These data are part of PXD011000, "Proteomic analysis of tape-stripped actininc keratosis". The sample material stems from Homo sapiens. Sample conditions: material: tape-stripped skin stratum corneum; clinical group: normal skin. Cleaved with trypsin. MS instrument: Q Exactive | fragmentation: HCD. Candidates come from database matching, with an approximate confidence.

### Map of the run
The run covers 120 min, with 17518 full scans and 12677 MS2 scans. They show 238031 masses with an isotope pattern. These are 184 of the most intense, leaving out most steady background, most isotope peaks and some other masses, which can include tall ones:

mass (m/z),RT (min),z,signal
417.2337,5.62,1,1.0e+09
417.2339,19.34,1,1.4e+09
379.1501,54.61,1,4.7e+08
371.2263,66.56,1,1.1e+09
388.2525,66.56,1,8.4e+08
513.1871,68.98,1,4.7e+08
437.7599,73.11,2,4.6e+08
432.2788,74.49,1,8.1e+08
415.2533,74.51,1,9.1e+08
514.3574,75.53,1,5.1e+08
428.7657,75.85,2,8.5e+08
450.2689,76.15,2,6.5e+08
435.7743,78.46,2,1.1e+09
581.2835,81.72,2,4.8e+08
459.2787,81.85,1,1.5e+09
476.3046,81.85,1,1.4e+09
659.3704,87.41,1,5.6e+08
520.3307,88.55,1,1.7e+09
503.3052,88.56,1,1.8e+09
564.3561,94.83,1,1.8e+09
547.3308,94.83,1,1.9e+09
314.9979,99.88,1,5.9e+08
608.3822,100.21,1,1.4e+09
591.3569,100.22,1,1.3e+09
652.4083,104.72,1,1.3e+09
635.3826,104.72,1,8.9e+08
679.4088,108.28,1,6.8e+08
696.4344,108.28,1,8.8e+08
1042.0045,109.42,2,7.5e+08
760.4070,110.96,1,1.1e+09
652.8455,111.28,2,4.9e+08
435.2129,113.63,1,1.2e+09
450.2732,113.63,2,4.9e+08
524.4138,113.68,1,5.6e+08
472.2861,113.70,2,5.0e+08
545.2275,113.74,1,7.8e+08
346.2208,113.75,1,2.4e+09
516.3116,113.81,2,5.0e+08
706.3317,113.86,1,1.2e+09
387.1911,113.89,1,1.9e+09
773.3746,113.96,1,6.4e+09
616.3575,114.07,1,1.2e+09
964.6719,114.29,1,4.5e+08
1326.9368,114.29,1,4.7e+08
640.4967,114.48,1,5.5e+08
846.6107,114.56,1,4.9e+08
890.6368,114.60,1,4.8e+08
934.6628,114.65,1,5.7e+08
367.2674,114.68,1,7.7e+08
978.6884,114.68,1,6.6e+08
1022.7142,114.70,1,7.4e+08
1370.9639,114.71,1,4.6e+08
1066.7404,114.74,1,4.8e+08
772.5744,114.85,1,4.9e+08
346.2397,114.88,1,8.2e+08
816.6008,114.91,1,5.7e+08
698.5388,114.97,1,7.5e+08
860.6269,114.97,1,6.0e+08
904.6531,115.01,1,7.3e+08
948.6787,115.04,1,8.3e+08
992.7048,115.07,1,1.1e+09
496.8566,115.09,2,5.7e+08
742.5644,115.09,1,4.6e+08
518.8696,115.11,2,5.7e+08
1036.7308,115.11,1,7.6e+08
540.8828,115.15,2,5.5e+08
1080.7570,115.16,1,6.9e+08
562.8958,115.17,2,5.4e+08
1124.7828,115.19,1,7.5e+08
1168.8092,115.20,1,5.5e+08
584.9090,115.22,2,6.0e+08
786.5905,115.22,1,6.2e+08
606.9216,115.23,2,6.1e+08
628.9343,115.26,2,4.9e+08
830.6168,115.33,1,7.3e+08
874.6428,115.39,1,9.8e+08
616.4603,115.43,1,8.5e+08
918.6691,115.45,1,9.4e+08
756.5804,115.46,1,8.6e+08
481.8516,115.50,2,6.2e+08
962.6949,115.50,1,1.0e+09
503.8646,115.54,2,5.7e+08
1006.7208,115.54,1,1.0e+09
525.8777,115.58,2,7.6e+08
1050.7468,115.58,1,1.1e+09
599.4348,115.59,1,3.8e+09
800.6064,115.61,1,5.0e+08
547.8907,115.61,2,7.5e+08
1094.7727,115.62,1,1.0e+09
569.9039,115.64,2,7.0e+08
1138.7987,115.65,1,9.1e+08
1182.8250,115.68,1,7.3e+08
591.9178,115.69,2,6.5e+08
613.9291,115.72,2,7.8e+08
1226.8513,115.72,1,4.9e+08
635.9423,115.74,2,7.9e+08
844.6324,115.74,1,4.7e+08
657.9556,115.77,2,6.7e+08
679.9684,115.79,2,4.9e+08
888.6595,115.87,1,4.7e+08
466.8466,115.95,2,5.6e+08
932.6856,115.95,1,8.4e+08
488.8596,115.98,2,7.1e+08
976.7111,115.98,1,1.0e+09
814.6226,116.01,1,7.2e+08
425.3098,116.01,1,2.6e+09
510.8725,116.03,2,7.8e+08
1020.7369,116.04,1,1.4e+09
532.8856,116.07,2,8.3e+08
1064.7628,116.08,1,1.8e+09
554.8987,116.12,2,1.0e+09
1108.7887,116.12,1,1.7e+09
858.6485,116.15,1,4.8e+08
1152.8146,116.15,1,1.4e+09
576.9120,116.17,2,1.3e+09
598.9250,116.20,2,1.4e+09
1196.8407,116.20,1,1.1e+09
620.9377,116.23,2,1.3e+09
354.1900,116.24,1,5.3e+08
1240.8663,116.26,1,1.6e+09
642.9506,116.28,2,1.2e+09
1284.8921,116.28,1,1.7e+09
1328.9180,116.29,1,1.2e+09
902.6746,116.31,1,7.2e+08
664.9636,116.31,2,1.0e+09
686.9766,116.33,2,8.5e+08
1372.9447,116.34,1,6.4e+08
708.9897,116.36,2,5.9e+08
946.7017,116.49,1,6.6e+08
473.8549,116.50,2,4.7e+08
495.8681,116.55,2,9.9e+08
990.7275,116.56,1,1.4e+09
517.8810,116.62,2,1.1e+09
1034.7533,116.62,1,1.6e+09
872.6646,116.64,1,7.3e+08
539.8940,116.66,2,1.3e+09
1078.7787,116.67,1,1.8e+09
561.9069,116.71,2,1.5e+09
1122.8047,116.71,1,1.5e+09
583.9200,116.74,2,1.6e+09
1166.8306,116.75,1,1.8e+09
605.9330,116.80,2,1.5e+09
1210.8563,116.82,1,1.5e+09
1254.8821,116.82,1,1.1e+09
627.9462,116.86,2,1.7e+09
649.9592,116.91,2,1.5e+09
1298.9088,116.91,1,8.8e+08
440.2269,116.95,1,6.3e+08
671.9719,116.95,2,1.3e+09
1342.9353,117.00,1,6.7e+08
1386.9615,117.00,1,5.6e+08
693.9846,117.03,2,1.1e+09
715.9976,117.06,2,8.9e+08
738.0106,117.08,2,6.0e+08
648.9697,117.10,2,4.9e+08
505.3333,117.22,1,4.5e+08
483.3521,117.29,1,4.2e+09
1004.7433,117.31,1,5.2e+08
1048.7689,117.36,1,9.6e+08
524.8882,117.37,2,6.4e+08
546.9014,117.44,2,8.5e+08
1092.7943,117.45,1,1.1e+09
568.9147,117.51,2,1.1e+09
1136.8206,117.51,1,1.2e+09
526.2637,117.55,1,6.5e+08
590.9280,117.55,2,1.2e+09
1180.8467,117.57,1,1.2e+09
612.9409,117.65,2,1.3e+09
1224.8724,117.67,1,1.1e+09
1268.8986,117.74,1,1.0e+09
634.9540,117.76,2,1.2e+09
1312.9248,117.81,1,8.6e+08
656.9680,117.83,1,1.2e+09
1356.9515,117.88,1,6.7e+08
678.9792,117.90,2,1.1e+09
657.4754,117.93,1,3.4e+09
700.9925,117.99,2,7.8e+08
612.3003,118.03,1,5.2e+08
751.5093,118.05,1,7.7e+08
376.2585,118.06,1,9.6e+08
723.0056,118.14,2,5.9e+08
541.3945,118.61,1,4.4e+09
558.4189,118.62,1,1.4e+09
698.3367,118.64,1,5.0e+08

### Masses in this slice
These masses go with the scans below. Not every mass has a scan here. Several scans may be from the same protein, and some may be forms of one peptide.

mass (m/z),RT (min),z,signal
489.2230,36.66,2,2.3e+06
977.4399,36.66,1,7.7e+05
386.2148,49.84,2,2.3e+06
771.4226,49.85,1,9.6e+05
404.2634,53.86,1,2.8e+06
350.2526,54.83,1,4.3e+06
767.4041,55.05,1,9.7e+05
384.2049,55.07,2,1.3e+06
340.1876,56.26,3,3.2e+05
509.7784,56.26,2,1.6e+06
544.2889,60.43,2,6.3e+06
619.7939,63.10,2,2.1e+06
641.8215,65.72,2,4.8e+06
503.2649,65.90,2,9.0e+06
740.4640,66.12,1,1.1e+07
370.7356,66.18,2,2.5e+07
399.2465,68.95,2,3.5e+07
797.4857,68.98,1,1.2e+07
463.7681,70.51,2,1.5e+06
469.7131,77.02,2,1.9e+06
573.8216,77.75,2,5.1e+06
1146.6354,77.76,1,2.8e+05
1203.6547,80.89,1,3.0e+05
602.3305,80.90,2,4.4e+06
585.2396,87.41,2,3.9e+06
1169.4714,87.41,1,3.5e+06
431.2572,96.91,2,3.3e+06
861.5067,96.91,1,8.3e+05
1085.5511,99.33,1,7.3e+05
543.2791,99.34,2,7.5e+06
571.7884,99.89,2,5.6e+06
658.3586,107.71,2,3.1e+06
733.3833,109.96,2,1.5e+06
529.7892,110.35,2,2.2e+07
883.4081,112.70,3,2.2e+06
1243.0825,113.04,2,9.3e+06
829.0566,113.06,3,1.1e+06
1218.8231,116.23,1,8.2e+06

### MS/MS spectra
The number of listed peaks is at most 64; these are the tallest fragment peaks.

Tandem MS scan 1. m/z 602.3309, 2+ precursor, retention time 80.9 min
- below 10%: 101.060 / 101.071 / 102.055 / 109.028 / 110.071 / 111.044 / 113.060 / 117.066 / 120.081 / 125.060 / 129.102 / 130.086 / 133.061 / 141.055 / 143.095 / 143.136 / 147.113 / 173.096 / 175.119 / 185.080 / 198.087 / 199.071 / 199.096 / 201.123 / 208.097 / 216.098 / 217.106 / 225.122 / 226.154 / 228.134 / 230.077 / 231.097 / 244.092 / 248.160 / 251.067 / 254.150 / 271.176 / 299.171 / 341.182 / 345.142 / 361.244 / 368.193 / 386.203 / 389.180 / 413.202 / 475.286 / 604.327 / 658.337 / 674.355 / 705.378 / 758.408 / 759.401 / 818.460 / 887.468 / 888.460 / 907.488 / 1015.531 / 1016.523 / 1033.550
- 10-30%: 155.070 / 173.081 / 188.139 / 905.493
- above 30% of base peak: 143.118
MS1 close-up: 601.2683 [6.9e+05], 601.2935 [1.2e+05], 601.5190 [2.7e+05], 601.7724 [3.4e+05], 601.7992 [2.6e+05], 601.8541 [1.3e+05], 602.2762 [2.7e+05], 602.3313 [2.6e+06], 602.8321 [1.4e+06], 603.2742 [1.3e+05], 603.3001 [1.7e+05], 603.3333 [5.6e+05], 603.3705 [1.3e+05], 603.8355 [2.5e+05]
Labelled peaks: imm. Q (101.07) | imm. E (102.06) | y1-H2O (129.10) | y1-NH3 (130.09) | a1 (143.12) | y1 (147.11) | internal QS-H2O (198.09) | internal SL (201.12) | internal QS (216.10) | internal NL (228.13) | internal TE (231.10) | internal EN (244.09) | y2 (248.16) | a2 (271.18) | b2 (299.17) | internal TEN (345.14) | y3 (361.24) | b3-H2O (368.19) | b3 (386.20) | y4 (475.29) | y5 (604.33) | y6 (705.38) | y7 (818.46) | y8-NH3 (888.46) | y8 (905.49) | y9-H2O (1015.53) | y9-NH3 (1016.52) | y9 (1033.55)
Proposed peptide: (cam)-LQSLTENLTK
Confidence in the match: 85%
From: Desmoplakin (DSP, P15924)

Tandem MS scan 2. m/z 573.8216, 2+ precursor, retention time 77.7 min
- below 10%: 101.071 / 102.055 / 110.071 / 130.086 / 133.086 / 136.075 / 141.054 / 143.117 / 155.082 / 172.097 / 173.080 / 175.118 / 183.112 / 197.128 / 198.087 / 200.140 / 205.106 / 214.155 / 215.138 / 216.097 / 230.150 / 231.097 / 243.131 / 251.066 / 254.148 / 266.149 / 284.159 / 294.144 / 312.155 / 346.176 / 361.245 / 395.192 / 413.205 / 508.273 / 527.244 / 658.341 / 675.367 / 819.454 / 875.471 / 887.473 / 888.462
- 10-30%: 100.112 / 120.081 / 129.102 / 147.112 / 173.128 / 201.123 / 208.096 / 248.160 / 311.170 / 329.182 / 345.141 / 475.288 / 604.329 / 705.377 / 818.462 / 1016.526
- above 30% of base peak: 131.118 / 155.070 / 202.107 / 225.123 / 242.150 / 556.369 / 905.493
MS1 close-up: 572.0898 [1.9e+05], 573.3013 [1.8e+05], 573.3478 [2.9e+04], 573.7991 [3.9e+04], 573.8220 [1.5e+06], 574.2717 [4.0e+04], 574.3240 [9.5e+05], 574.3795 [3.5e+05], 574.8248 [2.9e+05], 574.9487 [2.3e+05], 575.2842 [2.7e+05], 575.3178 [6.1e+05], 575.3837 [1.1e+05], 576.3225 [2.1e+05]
Against scan 1, the neutral mass is about 57.02 Da lighter. Recurring here: scan 1's y1, y2, y3, y4, y5, y6, y7 and y8. Shifted by that mass: scan 1's b2 to 242.15, b3 to 329.18.
Labelled peaks: imm. Q (101.07) | imm. E (102.06) | y1-H2O (129.10) | y1-NH3 (130.09) | y1 (147.11) | internal SL-CO (173.13) | internal SL-H2O (183.11) | internal LT-H2O (197.13) | internal QS-H2O (198.09) | internal SL (201.12) | a2 (214.16) | internal LT (215.14) | internal QS (216.10) | b2-NH3 (225.12) | y2-H2O (230.15) | internal TE (231.10) | b2 (242.15) | y2 (248.16) | b3-H2O (311.17) | b3-NH3 (312.16) | b3 (329.18) | internal TEN (345.14) | y3 (361.25) | y4 (475.29) | y9-H2O++ (508.27) | y5 (604.33) | y6 (705.38) | y7 (818.46) | y8-NH3 (888.46) | y8 (905.49) | y9-NH3 (1016.53)
Proposed peptide: LQSLTENLTK
Confidence in the match: 99%
From: Desmoplakin (DSP, P15924)

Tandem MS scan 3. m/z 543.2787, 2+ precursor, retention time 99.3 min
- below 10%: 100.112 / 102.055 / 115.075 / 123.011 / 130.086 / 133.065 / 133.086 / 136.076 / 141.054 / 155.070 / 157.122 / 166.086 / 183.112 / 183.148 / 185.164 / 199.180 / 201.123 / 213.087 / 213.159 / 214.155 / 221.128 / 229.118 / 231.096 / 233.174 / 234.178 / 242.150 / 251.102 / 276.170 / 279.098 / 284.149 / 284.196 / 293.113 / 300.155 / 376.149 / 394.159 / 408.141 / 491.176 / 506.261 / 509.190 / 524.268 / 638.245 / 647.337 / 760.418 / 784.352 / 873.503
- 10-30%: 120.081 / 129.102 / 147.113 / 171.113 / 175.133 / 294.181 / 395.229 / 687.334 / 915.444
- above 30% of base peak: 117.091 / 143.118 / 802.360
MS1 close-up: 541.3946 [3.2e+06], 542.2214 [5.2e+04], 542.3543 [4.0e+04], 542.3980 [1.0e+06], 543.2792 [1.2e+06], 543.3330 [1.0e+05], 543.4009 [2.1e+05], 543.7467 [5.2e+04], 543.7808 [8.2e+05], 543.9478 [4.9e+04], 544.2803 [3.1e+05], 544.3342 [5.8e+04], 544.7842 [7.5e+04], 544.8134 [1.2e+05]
Labelled peaks: imm. E (102.06) | imm. F (120.08) | y1-H2O (129.10) | y1-NH3 (130.09) | imm. Y (136.08) | a2 (143.12) | y1 (147.11) | b2 (171.11) | internal ID-CO (201.12) | internal ET-H2O (213.09) | internal ID (229.12) | internal ET (231.10) | internal DY-CO (251.10) | y2-H2O (276.17) | internal DY (279.10) | b3 (284.20) | internal YE (293.11) | y2 (294.18) | internal YET-H2O (376.15) | internal YET (394.16) | y3 (395.23) | internal DYE (408.14) | y4-H2O (506.26) | internal DYET (509.19) | y4 (524.27) | y5 (687.33) | y6-H2O (784.35) | y6 (802.36) | y7 (915.44)
Proposed peptide: GLIDYETFK
Confidence in the match: 99%
From: Desmoplakin (DSP, P15924)

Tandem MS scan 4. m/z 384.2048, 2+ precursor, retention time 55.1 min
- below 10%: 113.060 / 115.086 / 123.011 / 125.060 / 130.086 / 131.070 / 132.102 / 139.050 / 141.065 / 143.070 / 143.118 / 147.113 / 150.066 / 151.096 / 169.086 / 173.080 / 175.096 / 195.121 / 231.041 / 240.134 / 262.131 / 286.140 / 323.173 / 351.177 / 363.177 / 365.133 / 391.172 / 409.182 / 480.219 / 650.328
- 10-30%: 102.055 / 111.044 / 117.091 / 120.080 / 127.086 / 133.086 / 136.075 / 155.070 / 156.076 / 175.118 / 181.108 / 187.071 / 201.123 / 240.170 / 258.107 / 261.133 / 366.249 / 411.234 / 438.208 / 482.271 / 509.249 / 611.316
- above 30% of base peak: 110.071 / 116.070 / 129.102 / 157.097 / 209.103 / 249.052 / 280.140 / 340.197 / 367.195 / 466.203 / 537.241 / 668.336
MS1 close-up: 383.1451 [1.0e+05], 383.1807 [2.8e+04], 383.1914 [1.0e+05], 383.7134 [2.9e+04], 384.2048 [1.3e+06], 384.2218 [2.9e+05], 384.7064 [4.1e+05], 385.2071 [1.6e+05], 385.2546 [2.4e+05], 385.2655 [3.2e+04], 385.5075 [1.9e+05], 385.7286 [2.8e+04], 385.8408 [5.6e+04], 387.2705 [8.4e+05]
Labelled peaks: imm. E (102.06) | imm. H (110.07) | a2 (129.10) | y1 (132.10) | b2 (157.10) | internal GEA (258.11) | internal AAH (280.14) | b3 (286.14) | y3 (340.20) | internal AAHA (351.18) | internal EAAH (409.18) | y4 (411.23) | y5 (482.27) | y6 (611.32) | y7-H2O (650.33) | y7 (668.34)
Proposed peptide: VGEAAHAL
Confidence in the match: 99%
From: Dermokine (DMKN, Q6E0U4)

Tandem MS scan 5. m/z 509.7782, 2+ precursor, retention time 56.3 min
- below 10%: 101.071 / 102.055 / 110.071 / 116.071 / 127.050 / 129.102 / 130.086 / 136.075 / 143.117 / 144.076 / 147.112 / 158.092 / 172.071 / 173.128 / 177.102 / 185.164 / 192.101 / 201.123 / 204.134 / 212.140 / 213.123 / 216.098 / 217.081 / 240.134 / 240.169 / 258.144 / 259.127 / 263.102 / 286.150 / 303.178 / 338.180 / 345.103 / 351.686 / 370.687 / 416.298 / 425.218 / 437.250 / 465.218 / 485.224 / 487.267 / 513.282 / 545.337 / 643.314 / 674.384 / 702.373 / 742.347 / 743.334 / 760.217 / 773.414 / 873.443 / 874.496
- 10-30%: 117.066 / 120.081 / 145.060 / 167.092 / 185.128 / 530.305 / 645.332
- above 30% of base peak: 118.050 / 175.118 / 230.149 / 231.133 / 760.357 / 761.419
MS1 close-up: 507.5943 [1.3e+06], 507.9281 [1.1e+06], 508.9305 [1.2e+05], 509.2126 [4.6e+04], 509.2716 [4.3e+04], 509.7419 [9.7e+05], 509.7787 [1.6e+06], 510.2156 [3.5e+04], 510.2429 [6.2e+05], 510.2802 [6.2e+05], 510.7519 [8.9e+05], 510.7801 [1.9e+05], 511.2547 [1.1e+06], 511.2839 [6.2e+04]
Labelled peaks: imm. E (102.06) | a1 (117.07) | b1 (145.06) | y1-NH3 (158.09) | y1 (175.12) | a2 (230.15) | b2-H2O (240.13) | b2 (258.14) | y3 (416.30) | y4 (545.34) | y5 (674.38) | y6 (761.42) | y7 (874.50)
Proposed peptide: (cam)-SLSEEIKR
Confidence in the match: 85%
From: Desmoplakin (DSP, P15924)

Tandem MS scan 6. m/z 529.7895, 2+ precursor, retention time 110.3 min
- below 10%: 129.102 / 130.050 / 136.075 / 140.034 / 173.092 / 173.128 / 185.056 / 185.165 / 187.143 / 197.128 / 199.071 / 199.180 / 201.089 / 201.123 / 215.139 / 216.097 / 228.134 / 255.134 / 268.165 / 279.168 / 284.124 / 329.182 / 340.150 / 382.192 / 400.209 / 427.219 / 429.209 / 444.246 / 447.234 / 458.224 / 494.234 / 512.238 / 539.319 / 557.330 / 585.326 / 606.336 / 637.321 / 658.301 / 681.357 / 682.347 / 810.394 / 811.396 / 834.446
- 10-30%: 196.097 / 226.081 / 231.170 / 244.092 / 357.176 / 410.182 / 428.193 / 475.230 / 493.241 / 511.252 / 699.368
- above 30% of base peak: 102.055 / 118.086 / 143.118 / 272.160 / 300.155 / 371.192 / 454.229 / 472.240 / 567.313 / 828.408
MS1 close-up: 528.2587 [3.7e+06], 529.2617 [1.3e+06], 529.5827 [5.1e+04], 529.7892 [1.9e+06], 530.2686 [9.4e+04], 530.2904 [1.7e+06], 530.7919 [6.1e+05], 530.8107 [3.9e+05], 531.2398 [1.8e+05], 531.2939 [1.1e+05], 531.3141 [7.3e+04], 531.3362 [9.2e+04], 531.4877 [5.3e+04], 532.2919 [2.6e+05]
Labelled peaks: imm. E (102.06) | y1 (118.09) | a1 (143.12) | internal AT (173.09) | internal TI-CO (187.14) | internal TI-H2O (197.13) | internal TI (215.14) | internal NE-CO (216.10) | internal NE-H2O (226.08) | internal IN (228.13) | y2 (231.17) | internal NE (244.09) | a2 (272.16) | b2 (300.16) | internal TIN (329.18) | internal INE (357.18) | b3 (371.19) | a4 (444.25) | b4-H2O (454.23) | internal TINE (458.22) | b4 (472.24) | a5 (557.33) | b5-H2O (567.31) | b5 (585.33) | b6-H2O (681.36) | b6 (699.37) | b7-H2O (810.39) | b7-H2O isotope (811.40) | b7 (828.41)
Proposed peptide: (cam)-LEATINELV
Confidence in the match: 75%
From: Thioredoxin (TXN, P10599), if the peptide is right

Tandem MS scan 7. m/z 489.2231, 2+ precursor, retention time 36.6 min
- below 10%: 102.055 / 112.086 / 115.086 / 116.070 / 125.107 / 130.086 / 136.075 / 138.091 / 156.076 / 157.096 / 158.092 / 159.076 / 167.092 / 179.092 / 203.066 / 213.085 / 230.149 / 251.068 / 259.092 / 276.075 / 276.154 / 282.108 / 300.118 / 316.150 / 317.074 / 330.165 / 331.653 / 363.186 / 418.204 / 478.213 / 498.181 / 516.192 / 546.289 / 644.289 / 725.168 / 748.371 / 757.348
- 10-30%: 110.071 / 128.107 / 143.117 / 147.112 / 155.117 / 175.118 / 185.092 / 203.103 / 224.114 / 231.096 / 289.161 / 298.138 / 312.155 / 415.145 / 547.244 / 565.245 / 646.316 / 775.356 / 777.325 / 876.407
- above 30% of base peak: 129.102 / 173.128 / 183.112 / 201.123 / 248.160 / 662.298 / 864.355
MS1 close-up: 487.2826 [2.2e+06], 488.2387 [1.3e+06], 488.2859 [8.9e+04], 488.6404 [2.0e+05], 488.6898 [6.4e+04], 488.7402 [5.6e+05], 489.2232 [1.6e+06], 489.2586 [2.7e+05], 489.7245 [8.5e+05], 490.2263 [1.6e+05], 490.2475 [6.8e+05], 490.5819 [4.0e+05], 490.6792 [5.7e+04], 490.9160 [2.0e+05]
Labelled peaks: y1-H2O (129.10) | y1-NH3 (130.09) | y1 (147.11) | internal PS-CO (157.10) | a2 (173.13) | b2-H2O (183.11) | internal PS (185.09) | b2 (201.12) | internal SD (203.07) | internal DP (213.09) | y2-H2O (230.15) | y4-NH3++ (231.10) | y2 (248.16) | internal SDP-H2O (282.11) | b3-H2O (298.14) | internal SDP (300.12) | b3 (316.15) | y6++ (331.65) | y3 (363.19) | internal DPSD (415.15) | y4 (478.21) | internal PSDDT (516.19) | y5 (565.25) | y6-H2O (644.29) | y6 (662.30) | y7 (777.33) | y8 (864.36)
Proposed peptide: LSDPSDDTK
Confidence in the match: 99%
From: Desmoplakin (DSP, P15924)

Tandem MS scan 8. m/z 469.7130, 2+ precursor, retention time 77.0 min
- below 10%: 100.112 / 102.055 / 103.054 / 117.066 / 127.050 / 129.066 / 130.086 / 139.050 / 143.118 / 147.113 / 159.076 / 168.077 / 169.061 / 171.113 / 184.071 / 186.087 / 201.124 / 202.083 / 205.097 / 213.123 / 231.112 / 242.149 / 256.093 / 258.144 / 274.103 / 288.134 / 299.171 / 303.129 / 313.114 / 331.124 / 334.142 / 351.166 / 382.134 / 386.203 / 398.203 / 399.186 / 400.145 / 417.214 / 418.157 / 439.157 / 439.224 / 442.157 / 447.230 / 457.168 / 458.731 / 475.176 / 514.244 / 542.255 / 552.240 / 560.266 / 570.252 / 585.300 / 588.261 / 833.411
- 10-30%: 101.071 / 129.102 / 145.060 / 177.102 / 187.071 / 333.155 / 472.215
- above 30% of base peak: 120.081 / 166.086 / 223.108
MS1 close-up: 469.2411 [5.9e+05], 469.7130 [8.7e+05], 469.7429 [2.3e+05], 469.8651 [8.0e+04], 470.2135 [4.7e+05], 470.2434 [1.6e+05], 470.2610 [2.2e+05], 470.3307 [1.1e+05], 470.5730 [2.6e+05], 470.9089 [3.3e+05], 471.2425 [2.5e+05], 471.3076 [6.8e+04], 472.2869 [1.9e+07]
Labelled peaks: imm. Q (101.07) | imm. E (102.06) | a2 (117.07) | imm. F (120.08) | b2-H2O (127.05) | internal GI-CO (143.12) | b2 (145.06) | internal GE-CO (159.08) | y1 (166.09) | internal GE-H2O (169.06) | internal GI (171.11) | b3-H2O (184.07) | internal QG (186.09) | internal GE (187.07) | b3 (202.08) | y2-H2O (205.10) | y2 (223.11) | internal IQ (242.15) | internal SGE-H2O (256.09) | internal SGI (258.14) | internal SGE (274.10) | internal GIQ (299.17) | a4 (303.13) | b4-H2O (313.11) | b4 (331.12) | y3-H2O (333.16) | y3-NH3 (334.14) | y3 (351.17) | internal SGIQ (386.20) | b5-H2O (400.15) | b5 (418.16) | b6-H2O (457.17) | b6 (475.18) | a7 (560.27) | b7-H2O (570.25) | b7 (588.26)
Proposed peptide: GSGESGIQGF
Confidence in the match: 99%
From: a variant or close relative of Dermokine (DMKN, Q6E0U4)

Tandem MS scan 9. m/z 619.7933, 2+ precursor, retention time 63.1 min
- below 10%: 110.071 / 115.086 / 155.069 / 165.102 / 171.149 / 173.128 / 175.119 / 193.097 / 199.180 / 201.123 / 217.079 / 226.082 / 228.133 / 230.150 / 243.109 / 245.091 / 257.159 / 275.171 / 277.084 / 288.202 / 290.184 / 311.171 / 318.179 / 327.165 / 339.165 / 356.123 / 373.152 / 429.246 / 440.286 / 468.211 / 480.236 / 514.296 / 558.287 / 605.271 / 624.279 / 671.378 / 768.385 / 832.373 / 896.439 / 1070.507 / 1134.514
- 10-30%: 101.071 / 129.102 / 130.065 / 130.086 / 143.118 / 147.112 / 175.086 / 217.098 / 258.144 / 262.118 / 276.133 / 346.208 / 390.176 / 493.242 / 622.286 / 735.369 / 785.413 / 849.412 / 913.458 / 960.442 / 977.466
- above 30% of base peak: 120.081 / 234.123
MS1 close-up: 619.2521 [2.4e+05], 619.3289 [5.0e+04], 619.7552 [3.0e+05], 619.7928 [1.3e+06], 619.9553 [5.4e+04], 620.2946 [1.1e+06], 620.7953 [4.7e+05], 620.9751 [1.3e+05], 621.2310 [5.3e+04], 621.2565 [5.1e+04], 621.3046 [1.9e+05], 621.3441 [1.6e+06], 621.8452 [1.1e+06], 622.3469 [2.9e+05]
Labelled peaks: imm. Q (101.07) | imm. F (120.08) | y1-H2O (129.10) | y1-NH3 (130.09) | y1 (147.11) | internal NL (228.13) | a2 (234.12) | internal QN (243.11) | b2-NH3 (245.09) | y2-H2O (257.16) | y2-NH3 (258.14) | b2 (262.12) | y2 (275.17) | internal FQ (276.13) | internal EM(ox) (277.08) | y3 (346.21) | b3-NH3 (373.15) | b3 (390.18) | y4-CH4SO (429.25) | y8-H2O++ (480.24) | y4 (493.24) | y5-CH4SO (558.29) | y5 (622.29) | y6 (735.37) | y7-CH4SO (785.41) | y7 (849.41) | y8-NH3 (960.44) | y8 (977.47)
Proposed peptide: NFQNLEM(ox)AQK
Confidence in the match: 99%
From: Serpin A12 (SERPINA12, Q8IW75)

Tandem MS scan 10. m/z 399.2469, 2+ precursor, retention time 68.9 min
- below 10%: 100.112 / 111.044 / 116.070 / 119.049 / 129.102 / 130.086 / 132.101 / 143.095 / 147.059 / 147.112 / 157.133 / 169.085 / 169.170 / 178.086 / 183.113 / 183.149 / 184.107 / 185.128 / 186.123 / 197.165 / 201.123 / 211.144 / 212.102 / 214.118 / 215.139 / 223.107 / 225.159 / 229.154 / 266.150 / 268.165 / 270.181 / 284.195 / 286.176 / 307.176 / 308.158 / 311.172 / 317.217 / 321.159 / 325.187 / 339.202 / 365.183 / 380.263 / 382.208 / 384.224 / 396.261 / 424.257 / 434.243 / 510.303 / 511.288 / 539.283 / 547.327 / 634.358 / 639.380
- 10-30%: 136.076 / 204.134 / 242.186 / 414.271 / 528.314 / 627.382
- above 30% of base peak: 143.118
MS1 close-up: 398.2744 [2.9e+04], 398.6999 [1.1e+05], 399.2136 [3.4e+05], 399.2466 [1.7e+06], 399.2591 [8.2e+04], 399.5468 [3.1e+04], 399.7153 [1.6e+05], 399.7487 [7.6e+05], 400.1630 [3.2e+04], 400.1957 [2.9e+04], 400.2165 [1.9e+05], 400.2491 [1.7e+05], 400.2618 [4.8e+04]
Labelled peaks: y1-H2O (129.10) | y1-NH3 (130.09) | a1 (143.12) | y1 (147.11) | internal PI-CO (183.15) | internal NP-CO (184.11) | y2-H2O (186.12) | y2 (204.13) | internal PI (211.14) | internal NP (212.10) | internal VN (214.12) | a2 (242.19) | internal PIG (268.17) | b2 (270.18) | internal VNP (311.17) | y3 (317.22) | internal NPI (325.19) | internal NPIG (382.21) | b3 (384.22) | y4-H2O (396.26) | y4 (414.27) | internal VNPI (424.26) | y5-NH3 (511.29) | y5 (528.31) | y6 (627.38) | b6-NH3 (634.36)
Proposed peptide: (cam)-IVNPIGK
Confidence in the match: 85%
From: Serpin A12 (SERPINA12, Q8IW75)

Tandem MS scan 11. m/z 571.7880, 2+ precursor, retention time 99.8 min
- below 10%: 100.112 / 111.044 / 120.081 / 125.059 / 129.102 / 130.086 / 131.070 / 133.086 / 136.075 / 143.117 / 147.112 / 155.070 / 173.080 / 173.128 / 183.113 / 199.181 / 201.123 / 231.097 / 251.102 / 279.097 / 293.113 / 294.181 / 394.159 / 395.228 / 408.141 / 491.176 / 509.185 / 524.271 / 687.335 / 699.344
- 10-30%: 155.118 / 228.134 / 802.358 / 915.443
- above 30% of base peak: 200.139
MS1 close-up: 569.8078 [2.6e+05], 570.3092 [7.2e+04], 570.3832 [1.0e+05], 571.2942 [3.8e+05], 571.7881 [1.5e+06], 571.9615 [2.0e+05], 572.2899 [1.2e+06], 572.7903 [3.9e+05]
Relative to scan 3, the neutral mass is about 57.02 Da heavier. Recurring here: that scan's y1, y2, y3, y4, y5, y6 and y7. Moved by the same mass: that scan's b2 to 228.13.
Labelled peaks: imm. F (120.08) | y1-H2O (129.10) | y1-NH3 (130.09) | imm. Y (136.08) | y1 (147.11) | a2 (200.14) | b2 (228.13) | internal ET (231.10) | internal DY-CO (251.10) | internal DY (279.10) | internal YE (293.11) | y2 (294.18) | internal YET (394.16) | y3 (395.23) | internal DYE (408.14) | internal DYET (509.19) | y4 (524.27) | y5 (687.34) | y6 (802.36) | y7 (915.44)
Proposed peptide: (cam)-GLIDYETFK
Confidence in the match: 65%
From: Desmoplakin (DSP, P15924), if the peptide is right

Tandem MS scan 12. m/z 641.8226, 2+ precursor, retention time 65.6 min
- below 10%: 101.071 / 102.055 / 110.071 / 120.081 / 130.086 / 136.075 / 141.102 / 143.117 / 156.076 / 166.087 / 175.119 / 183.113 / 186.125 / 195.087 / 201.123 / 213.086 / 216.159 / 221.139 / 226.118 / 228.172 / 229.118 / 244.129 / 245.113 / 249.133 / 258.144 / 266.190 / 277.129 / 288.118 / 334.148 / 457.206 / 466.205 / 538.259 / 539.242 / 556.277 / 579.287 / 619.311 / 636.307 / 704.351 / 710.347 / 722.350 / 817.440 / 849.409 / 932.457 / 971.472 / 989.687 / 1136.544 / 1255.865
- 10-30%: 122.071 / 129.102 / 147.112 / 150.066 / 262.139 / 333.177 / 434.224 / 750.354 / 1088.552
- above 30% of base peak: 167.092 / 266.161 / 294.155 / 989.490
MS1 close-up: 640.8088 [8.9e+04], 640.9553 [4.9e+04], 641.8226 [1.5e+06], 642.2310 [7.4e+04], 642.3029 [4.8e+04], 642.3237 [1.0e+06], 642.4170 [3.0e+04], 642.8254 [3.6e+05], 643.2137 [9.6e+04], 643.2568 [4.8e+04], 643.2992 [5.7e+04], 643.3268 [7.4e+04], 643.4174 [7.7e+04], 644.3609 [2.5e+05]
Labelled peaks: imm. H (110.07) | y1-H2O (129.10) | y1-NH3 (130.09) | y1 (147.11) | a1 (167.09) | internal VT-H2O (183.11) | internal VT (201.12) | internal DL (229.12) | y2-H2O (244.13) | y2-NH3 (245.11) | y2 (262.14) | a2 (266.16) | internal TAD (288.12) | b2 (294.16) | y3 (333.18) | y4 (434.22) | b4 (466.21) | b5 (579.29) | b6 (636.31) | y7 (704.35) | b7 (750.35) | y8 (817.44) | b8 (849.41) | y9 (932.46) | y10-H2O (971.47) | y10 (989.49) | y11 (1088.55) | b11 (1136.54)
Proposed peptide: H(cam)VGDLGNVTADK
Confidence in the match: 60%
Also possible: (cam)-HVGDLGNVTADK, 30%
The peaks do not settle the modification site.
From: Superoxide dismutase [Cu-Zn] (SOD1, P00441)

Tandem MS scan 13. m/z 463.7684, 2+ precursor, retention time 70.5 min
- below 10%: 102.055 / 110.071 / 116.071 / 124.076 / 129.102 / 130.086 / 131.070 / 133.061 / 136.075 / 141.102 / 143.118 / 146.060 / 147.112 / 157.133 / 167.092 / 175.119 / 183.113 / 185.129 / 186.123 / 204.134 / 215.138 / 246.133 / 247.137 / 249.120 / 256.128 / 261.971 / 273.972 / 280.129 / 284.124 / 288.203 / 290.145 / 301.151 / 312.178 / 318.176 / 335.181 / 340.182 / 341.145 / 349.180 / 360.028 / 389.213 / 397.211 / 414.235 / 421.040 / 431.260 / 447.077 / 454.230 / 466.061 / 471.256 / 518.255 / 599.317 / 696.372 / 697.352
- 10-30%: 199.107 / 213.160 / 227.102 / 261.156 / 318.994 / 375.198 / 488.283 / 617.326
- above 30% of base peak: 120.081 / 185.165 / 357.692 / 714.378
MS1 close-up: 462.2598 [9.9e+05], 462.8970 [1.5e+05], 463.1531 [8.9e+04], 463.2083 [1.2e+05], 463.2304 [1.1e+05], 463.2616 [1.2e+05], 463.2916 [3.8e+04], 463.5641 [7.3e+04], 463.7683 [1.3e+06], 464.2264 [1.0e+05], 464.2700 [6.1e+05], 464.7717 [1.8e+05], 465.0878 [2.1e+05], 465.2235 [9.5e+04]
Labelled peaks: y1-H2O (129.10) | y1-NH3 (130.09) | y1 (147.11) | a2 (185.17) | y2-H2O (186.12) | y2 (204.13) | b2 (213.16) | internal PE(cam)-CO (256.13) | internal PE(cam) (284.12) | y3-NH3 (301.15) | y3 (318.18) | y6-NH3++ (349.18) | y6++ (357.69) | internal IPE(cam) (397.21) | y7++ (414.24) | y4 (431.26) | y5-H2O (599.32) | y5 (617.33) | y6-H2O (696.37) | y6-NH3 (697.35) | y6 (714.38)
Proposed peptide: VIPE(cam)LNGK
Confidence in the match: 60%
From: Glyceraldehyde-3-phosphate dehydrogenase (GAPDH, P04406), if the peptide is right

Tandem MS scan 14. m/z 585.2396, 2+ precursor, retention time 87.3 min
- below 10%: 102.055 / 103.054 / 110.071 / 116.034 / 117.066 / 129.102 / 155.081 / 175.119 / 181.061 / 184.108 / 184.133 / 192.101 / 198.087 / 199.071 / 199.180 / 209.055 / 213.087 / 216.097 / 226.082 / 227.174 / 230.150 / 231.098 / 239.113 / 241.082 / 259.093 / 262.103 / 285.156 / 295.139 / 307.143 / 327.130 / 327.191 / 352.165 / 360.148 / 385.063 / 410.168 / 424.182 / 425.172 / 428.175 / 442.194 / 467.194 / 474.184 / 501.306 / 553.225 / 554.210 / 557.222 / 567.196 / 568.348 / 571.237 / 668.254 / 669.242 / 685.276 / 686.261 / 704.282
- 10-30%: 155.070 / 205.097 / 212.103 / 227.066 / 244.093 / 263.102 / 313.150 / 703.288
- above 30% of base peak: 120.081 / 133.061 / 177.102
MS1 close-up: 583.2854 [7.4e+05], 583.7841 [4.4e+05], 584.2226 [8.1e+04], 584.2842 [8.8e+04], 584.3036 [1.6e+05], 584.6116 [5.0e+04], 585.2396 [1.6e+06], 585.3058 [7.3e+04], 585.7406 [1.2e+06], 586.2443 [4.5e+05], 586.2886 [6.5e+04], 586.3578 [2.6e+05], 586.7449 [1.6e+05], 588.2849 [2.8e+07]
Labelled peaks: imm. E (102.06) | y1-NH3 (116.03) | imm. F (120.08) | y1 (133.06) | a2 (177.10) | internal PN-CO (184.11) | internal NT-H2O (198.09) | b2 (205.10) | internal PN (212.10) | internal DP (213.09) | internal NT (216.10) | internal TE (231.10) | internal EE-H2O (241.08) | y2-H2O (244.09) | internal EE (259.09) | y2 (262.10) | internal FD (263.10) | internal PNT-H2O (295.14) | internal PNT (313.15) | internal DPN (327.13) | b3 (352.17) | internal FFD (410.17) | internal DPNT (428.18) | internal PNTE (442.19) | b4 (467.19) | y4-H2O (474.18) | internal PNTEE (571.24) | y6-H2O (685.28) | y6-NH3 (686.26) | y6 (703.29)
Proposed peptide: GFFDPNTEEN
Confidence in the match: 98%
From: Desmoplakin (DSP, P15924) (or a close relative)

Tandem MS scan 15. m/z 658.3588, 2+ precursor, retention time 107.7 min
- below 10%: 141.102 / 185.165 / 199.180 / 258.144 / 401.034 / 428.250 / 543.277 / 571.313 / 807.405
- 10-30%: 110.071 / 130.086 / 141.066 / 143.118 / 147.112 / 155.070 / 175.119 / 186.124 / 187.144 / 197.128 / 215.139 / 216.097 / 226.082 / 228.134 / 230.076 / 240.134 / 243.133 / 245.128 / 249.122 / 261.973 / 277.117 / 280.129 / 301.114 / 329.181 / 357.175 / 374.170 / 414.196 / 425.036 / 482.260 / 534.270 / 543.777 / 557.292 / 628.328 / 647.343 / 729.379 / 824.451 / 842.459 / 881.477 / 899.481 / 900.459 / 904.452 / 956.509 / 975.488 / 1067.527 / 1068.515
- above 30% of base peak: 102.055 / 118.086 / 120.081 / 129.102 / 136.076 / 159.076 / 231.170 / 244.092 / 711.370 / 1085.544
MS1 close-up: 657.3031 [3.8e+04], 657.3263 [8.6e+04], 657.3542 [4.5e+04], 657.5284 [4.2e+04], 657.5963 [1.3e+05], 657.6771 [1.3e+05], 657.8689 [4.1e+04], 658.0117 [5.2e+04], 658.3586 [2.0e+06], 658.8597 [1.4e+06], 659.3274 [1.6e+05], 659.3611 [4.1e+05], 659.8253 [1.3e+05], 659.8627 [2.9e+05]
Labelled peaks: a1 (102.06) | y1 (118.09) | y2 (231.17) | b2-H2O (240.13) | b2 (258.14) | internal TIN (329.18) | internal INE (357.18) | internal KLE(cam) (428.25) | b9-H2O++ (534.27) | b9++ (543.28) | b4 (557.29) | b5 (628.33) | b6-H2O (711.37) | b6 (729.38) | b7-H2O (824.45) | b7 (842.46) | b8 (956.51) | b9-H2O (1067.53) | b9-NH3 (1068.52) | b9 (1085.54)
Proposed peptide: EKLE(cam)ATINELV
Confidence in the match: 50%
From: Thioredoxin (TXN, P10599), if the peptide is right

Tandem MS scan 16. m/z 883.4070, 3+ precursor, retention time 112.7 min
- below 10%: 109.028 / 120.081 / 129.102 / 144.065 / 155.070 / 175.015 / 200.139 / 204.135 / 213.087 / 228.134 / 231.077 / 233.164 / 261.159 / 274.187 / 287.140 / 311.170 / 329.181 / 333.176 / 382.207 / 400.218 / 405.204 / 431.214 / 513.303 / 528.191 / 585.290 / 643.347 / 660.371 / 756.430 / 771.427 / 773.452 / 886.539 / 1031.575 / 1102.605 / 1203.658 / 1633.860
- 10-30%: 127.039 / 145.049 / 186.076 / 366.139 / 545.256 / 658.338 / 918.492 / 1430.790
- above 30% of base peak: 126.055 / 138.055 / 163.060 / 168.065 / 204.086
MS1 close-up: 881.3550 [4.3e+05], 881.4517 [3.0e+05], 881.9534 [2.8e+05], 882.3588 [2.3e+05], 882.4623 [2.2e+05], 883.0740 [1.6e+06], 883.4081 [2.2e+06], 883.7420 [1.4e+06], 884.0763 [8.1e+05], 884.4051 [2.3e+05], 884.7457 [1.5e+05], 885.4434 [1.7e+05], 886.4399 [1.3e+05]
Labelled peaks: imm. F (120.08) | y1-H2O (129.10) | oxonium HexNAc fragment (138.06) | oxonium HexNAc fragment (144.07) | oxonium HexNAc-2H2O (168.07) | oxonium HexNAc-H2O (186.08) | a2 (200.14) | oxonium HexNAc (204.09) | y2 (204.14) | internal PD (213.09) | b2 (228.13) | internal IF-CO (233.16) | internal IF (261.16) | b3-H2O (311.17) | b3 (329.18) | y3 (333.18) | oxonium HexHexNAc (366.14) | b4-H2O (382.21) | b4 (400.22) | b5 (513.30) | oxonium Hex2HexNAc (528.19) | y5 (545.26) | b6-NH3 (643.35) | y6 (658.34) | b6 (660.37) | b7-NH3 (756.43) | y7 (771.43) | b7 (773.45) | b8 (886.54) | y8 (918.49) | y9 (1031.58) | y10 (1102.61) | y11 (1203.66) | Y0 (1430.79) | Y1 (1633.86)
Proposed peptide: N(HexNAc2Hex5)ITAIFILPDEGK via the M+1 peak
Confidence in the match: 90%
From: Serpin A12 (SERPINA12, Q8IW75)

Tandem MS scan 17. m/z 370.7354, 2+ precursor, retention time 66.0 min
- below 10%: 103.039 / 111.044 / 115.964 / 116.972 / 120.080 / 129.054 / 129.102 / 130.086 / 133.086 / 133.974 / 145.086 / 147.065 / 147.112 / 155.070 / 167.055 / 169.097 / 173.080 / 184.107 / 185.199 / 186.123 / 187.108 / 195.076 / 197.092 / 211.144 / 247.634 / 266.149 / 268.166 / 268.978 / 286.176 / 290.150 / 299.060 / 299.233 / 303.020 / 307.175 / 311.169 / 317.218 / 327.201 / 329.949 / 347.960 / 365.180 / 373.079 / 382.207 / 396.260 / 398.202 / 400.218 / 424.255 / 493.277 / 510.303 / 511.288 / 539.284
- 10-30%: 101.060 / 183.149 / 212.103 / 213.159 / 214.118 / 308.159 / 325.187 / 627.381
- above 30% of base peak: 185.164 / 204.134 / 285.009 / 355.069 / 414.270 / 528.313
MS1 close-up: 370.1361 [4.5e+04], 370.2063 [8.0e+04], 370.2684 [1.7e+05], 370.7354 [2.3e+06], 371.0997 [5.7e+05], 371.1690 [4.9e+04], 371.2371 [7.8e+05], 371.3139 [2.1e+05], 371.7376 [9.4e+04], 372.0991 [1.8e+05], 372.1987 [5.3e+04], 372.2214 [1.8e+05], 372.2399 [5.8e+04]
Against scan 10, the neutral mass is about 57.02 Da lighter. Recurring here: that scan's y1, y2, y3, y4, y5 and y6. Shifted by that mass: scan 10's b2 to 213.16, b3 to 327.20.
Labelled peaks: y1-H2O (129.10) | y1-NH3 (130.09) | y1 (147.11) | internal PI-CO (183.15) | internal NP-CO (184.11) | a2 (185.16) | y2-H2O (186.12) | y2-NH3 (187.11) | y2 (204.13) | internal PI (211.14) | internal NP (212.10) | b2 (213.16) | internal VN (214.12) | internal PIG (268.17) | internal VNP (311.17) | y3 (317.22) | internal NPI (325.19) | b3 (327.20) | internal NPIG (382.21) | y4-H2O (396.26) | y4 (414.27) | b4 (424.26) | y5-NH3 (511.29) | y5 (528.31) | y6 (627.38)
Proposed peptide: IVNPIGK
Confidence in the match: 99%
From: Serpin A12 (SERPINA12, Q8IW75)

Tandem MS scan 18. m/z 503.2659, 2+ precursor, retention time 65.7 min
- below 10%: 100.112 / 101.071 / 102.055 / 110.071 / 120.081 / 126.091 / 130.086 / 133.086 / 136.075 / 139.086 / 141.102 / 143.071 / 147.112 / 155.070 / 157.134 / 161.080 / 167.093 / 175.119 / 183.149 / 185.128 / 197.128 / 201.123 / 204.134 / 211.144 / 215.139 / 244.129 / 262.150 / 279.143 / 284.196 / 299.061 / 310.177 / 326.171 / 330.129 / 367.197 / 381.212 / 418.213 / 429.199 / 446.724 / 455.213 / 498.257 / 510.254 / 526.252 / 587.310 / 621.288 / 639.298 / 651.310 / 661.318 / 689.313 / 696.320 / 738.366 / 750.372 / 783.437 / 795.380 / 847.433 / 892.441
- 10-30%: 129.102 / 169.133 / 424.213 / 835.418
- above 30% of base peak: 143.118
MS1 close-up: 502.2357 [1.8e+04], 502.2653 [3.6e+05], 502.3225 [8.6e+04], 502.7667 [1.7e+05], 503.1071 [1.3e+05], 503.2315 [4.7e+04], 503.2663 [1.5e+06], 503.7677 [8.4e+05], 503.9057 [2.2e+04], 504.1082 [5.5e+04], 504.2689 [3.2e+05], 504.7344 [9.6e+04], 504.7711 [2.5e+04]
Labelled peaks: imm. E (102.06) | y1-H2O (129.10) | y1-NH3 (130.09) | imm. Y (136.08) | a1 (143.12) | y1 (147.11) | internal PV-CO (169.13) | internal PV (197.13) | y2 (310.18) | internal PVE (326.17) | internal EEA (330.13) | y3 (381.21) | y7++ (418.21) | internal VEEA (429.20) | internal PVEE (455.21) | y4 (510.25) | internal PVEEA (526.25) | y5-H2O (621.29) | y5 (639.30) | internal PVEEAY (689.31) | y6 (738.37) | y7 (835.42)
Proposed peptide: (cam)-LPVEEAYK
Confidence in the match: 75%
From: Desmoplakin (DSP, P15924), if the peptide is right

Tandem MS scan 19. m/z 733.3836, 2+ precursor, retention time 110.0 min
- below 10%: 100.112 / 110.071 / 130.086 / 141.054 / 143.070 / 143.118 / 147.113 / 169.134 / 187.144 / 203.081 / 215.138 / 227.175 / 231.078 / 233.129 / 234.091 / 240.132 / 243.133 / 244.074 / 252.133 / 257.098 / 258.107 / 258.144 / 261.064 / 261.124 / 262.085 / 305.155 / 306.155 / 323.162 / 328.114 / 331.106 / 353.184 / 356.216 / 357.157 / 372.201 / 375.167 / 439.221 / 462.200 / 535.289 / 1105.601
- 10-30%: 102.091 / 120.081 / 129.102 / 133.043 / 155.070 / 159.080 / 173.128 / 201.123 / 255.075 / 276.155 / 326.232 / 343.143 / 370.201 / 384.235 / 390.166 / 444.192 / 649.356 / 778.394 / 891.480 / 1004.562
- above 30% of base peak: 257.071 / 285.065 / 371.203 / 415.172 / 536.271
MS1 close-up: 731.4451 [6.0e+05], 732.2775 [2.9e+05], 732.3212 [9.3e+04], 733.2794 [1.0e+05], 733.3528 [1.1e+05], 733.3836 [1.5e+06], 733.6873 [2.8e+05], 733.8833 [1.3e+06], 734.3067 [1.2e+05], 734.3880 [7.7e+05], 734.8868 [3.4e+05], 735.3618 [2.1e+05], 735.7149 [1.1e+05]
Labelled peaks: y1-H2O (129.10) | y1-NH3 (130.09) | imm. C(cam) (133.04) | y1 (147.11) | a2 (173.13) | b2 (201.12) | y2-H2O (258.14) | y2 (276.16) | b3-H2O (343.14) | internal ILE (356.22) | internal C(cam)TI-H2O (357.16) | internal C(cam)TI (375.17) | internal PYQ(deam) (390.17) | y3 (439.22) | b4-H2O (444.19) | b4 (462.20) | y4 (536.27) | y5 (649.36) | y6 (778.39) | y7 (891.48) | y8 (1004.56) | y9 (1105.60)
Proposed peptide: LSC(cam)TILEIPYQ(deam)K
Confidence in the match: 99%
From: Serpin A12 (SERPINA12, Q8IW75)

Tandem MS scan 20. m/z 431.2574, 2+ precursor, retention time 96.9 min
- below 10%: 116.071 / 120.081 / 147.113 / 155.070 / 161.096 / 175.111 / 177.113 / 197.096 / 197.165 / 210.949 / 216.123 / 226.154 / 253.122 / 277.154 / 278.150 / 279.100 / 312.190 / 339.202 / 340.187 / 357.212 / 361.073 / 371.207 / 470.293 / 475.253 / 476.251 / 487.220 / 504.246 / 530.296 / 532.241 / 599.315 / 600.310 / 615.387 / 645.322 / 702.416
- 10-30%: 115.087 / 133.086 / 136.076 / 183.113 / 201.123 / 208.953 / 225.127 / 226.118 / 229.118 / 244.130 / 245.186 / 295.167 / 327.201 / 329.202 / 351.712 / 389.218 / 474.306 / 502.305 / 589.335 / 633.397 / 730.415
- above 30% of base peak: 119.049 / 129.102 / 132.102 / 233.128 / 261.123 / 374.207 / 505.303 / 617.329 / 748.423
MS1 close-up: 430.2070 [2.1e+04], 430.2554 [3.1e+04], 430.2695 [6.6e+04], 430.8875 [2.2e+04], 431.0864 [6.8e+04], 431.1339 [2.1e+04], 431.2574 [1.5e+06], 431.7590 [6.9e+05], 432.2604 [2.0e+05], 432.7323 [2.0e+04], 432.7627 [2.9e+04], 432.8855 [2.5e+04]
Labelled peaks: y1 (132.10) | imm. Y (136.08) | a2 (201.12) | b2 (229.12) | y2 (245.19) | b3-H2O (339.20) | b3-NH3 (340.19) | b3 (357.21) | internal PYL (374.21) | internal KPY (389.22) | internal KPYL (502.31) | internal DKPY (504.25) | y4 (505.30) | a5 (589.34) | b5-H2O (599.32) | b5 (617.33) | y5 (633.40) | a6 (702.42) | b6 (730.42) | y6 (748.42)
Proposed peptide: IDKPYLL
Confidence in the match: 98%
From: Serpin A12 (SERPINA12, Q8IW75)

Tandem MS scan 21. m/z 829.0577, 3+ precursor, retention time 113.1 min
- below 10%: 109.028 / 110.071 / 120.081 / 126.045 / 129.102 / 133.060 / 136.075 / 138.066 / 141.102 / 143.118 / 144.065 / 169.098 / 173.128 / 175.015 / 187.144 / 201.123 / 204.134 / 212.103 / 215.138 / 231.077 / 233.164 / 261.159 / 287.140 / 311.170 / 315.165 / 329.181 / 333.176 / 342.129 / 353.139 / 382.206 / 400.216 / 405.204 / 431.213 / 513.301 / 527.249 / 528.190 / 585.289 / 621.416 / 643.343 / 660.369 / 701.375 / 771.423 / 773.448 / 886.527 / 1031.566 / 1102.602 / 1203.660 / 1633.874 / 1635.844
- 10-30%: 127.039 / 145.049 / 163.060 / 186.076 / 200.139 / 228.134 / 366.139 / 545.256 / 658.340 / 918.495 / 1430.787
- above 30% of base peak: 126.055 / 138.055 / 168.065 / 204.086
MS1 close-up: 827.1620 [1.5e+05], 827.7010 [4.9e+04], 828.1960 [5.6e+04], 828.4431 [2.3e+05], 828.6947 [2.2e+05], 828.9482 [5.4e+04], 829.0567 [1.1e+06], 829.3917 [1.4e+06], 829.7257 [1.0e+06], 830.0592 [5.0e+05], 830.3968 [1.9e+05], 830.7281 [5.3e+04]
Labelled peaks: imm. F (120.08) | y1-H2O (129.10) | oxonium HexNAc fragment (138.06) | oxonium HexNAc fragment (144.07) | oxonium HexNAc-2H2O (168.07) | oxonium HexNAc-H2O (186.08) | internal IT-CO (187.14) | a2 (200.14) | oxonium HexNAc (204.09) | y2 (204.13) | internal IT (215.14) | b2 (228.13) | internal IF-CO (233.16) | internal IF (261.16) | b3-H2O (311.17) | y3-H2O (315.17) | b3 (329.18) | y3 (333.18) | internal PDE (342.13) | oxonium HexHexNAc (366.14) | b4-H2O (382.21) | b4 (400.22) | b5 (513.30) | y5-H2O (527.25) | oxonium Hex2HexNAc (528.19) | y5 (545.26) | b6-NH3 (643.34) | y6 (658.34) | b6 (660.37) | y7 (771.42) | b7 (773.45) | b8 (886.53) | y8 (918.50) | y9 (1031.57) | y10 (1102.60) | y11 (1203.66) | Y0 (1430.79) | Y1 (1633.87)
Proposed peptide: N(HexNAc2Hex4)ITAIFILPDEGK
Confidence in the match: 90%
From: Serpin A12 (SERPINA12, Q8IW75)

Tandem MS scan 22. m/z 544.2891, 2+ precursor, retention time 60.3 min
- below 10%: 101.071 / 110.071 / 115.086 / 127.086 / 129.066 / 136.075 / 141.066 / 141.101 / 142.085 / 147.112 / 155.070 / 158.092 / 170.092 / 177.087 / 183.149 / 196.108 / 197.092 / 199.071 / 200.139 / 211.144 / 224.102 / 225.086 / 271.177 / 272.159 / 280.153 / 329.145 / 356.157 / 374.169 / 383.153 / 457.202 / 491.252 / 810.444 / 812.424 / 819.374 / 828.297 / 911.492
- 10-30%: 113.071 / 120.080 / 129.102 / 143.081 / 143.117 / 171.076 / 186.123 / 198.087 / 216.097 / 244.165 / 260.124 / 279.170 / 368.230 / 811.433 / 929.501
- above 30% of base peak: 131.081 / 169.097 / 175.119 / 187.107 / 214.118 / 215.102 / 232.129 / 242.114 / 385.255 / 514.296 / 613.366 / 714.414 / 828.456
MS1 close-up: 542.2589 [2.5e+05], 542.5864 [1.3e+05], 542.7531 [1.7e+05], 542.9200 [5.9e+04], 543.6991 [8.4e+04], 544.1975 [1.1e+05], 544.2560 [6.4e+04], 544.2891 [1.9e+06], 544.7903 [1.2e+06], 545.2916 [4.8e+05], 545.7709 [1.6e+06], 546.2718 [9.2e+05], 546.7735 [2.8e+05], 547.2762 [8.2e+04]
Labelled peaks: a1 (131.08) | y1-NH3 (158.09) | y1 (175.12) | internal PL-CO (183.15) | internal TN-H2O (198.09) | internal PL (211.14) | internal TN (216.10) | a2 (232.13) | b2-H2O (242.11) | b2 (260.12) | y2-NH3 (271.18) | b3-H2O (356.16) | y3-NH3 (368.23) | b3 (374.17) | y3 (385.26) | b4-H2O (457.20) | y4 (514.30) | y5 (613.37) | y6 (714.41) | y7-H2O (810.44) | y7-NH3 (811.43) | y7 (828.46) | y8-H2O (911.49) | y8 (929.50)
Proposed peptide: (cam)-TTNTVEPLR
Confidence in the match: 80%
From: Lymphocyte antigen 6D (LY6D, Q14210), if the peptide is right

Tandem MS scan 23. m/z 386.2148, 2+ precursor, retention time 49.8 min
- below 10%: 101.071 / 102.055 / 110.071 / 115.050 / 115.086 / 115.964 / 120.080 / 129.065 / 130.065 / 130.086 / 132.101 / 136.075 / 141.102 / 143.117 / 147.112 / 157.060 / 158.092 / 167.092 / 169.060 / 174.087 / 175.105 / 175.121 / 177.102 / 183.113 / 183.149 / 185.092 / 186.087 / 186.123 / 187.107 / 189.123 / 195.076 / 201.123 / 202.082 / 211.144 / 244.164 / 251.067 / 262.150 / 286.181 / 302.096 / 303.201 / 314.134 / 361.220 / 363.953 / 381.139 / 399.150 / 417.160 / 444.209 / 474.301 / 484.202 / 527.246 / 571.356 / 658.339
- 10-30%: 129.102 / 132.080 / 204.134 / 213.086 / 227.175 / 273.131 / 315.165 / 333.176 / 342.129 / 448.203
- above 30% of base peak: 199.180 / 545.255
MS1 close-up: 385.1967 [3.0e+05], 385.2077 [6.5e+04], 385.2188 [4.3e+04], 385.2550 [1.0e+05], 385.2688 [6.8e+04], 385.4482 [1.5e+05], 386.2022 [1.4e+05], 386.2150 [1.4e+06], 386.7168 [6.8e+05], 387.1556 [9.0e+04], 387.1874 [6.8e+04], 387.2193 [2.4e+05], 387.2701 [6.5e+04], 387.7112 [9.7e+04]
Labelled peaks: imm. E (102.06) | y1-H2O (129.10) | y1-NH3 (130.09) | y1 (147.11) | internal LP-CO (183.15) | internal PD-CO (185.09) | y2-H2O (186.12) | y2-NH3 (187.11) | a2 (199.18) | y2 (204.13) | internal LP (211.14) | internal PD (213.09) | b2 (227.18) | y5++ (273.13) | internal DEG (302.10) | y3-H2O (315.17) | y3 (333.18) | internal PDE (342.13) | internal PDEG (399.15) | y4 (448.20) | y5-H2O (527.25) | y5 (545.26) | y6 (658.34)
Proposed peptide: ILPDEGK
Confidence in the match: 99%
From: Serpin A12 (SERPINA12, Q8IW75)

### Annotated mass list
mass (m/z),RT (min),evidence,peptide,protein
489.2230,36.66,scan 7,LSDPSDDTK,DSP
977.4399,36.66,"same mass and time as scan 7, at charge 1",LSDPSDDTK,DSP
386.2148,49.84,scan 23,ILPDEGK,SERPINA12
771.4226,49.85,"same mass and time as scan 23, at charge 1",ILPDEGK,SERPINA12
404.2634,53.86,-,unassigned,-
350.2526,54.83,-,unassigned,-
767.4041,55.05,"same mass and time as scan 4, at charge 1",VGEAAHAL,DMKN
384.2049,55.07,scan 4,VGEAAHAL,DMKN
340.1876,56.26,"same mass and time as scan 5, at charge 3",(cam)-SLSEEIKR,DSP
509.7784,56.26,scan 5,(cam)-SLSEEIKR,DSP
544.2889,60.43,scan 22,(cam)-TTNTVEPLR (uncertain),"LY6D, if the peptide is right"
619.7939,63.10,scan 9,NFQNLEM(ox)AQK,SERPINA12
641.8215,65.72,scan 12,H(cam)VGDLGNVTADK (site uncertain),SOD1
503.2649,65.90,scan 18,(cam)-LPVEEAYK (uncertain),"DSP, if the peptide is right"
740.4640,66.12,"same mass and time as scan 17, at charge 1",IVNPIGK,SERPINA12
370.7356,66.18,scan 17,IVNPIGK,SERPINA12
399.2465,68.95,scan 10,(cam)-IVNPIGK,SERPINA12
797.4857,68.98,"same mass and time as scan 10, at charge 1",(cam)-IVNPIGK,SERPINA12
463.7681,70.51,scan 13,VIPE(cam)LNGK (uncertain),"GAPDH, if the peptide is right"
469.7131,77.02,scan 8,GSGESGIQGF,a variant or close relative of DMKN
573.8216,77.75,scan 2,LQSLTENLTK,DSP
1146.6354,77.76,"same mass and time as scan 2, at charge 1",LQSLTENLTK,DSP
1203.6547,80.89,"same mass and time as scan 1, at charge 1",(cam)-LQSLTENLTK,DSP
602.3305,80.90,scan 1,(cam)-LQSLTENLTK,DSP
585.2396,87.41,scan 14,GFFDPNTEEN,DSP (or a close relative)
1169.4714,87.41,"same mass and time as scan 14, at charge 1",GFFDPNTEEN,DSP (or a close relative)
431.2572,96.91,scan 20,IDKPYLL,SERPINA12
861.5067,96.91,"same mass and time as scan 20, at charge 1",IDKPYLL,SERPINA12
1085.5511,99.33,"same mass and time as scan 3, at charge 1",GLIDYETFK,DSP
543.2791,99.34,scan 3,GLIDYETFK,DSP
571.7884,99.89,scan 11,(cam)-GLIDYETFK (uncertain),"DSP, if the peptide is right"
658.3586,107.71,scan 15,EKLE(cam)ATINELV (uncertain),"TXN, if the peptide is right"
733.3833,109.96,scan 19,LSC(cam)TILEIPYQ(deam)K,SERPINA12
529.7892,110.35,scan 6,(cam)-LEATINELV (uncertain),"TXN, if the peptide is right"
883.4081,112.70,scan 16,N(HexNAc2Hex5)ITAIFILPDEGK via the M+1 peak,SERPINA12
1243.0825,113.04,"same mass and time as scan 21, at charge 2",N(HexNAc2Hex4)ITAIFILPDEGK,SERPINA12
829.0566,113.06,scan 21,N(HexNAc2Hex4)ITAIFILPDEGK,SERPINA12
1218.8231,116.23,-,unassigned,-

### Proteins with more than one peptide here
- Scans 1, 2, 3, 5, 7 and 14: 5 peptides of Desmoplakin (DSP, P15924). These scans cover residues 1404-1411, 1706-1715, 2405-2423 and 2486-2494 of its 2871 residues. 1 of the peptides could also come from a close relative. Scans 11 and 18 may belong here too.
- Scans 4 and 8: 2 peptides of Dermokine (DMKN, Q6E0U4) or of its close relatives.
- Scans 9, 10, 16, 17, 19, 20, 21 and 23: 6 peptides of Serpin A12 (SERPINA12, Q8IW75). These scans cover residues 166-175, 255-279, 386-392 and 408-414 of its 414 residues.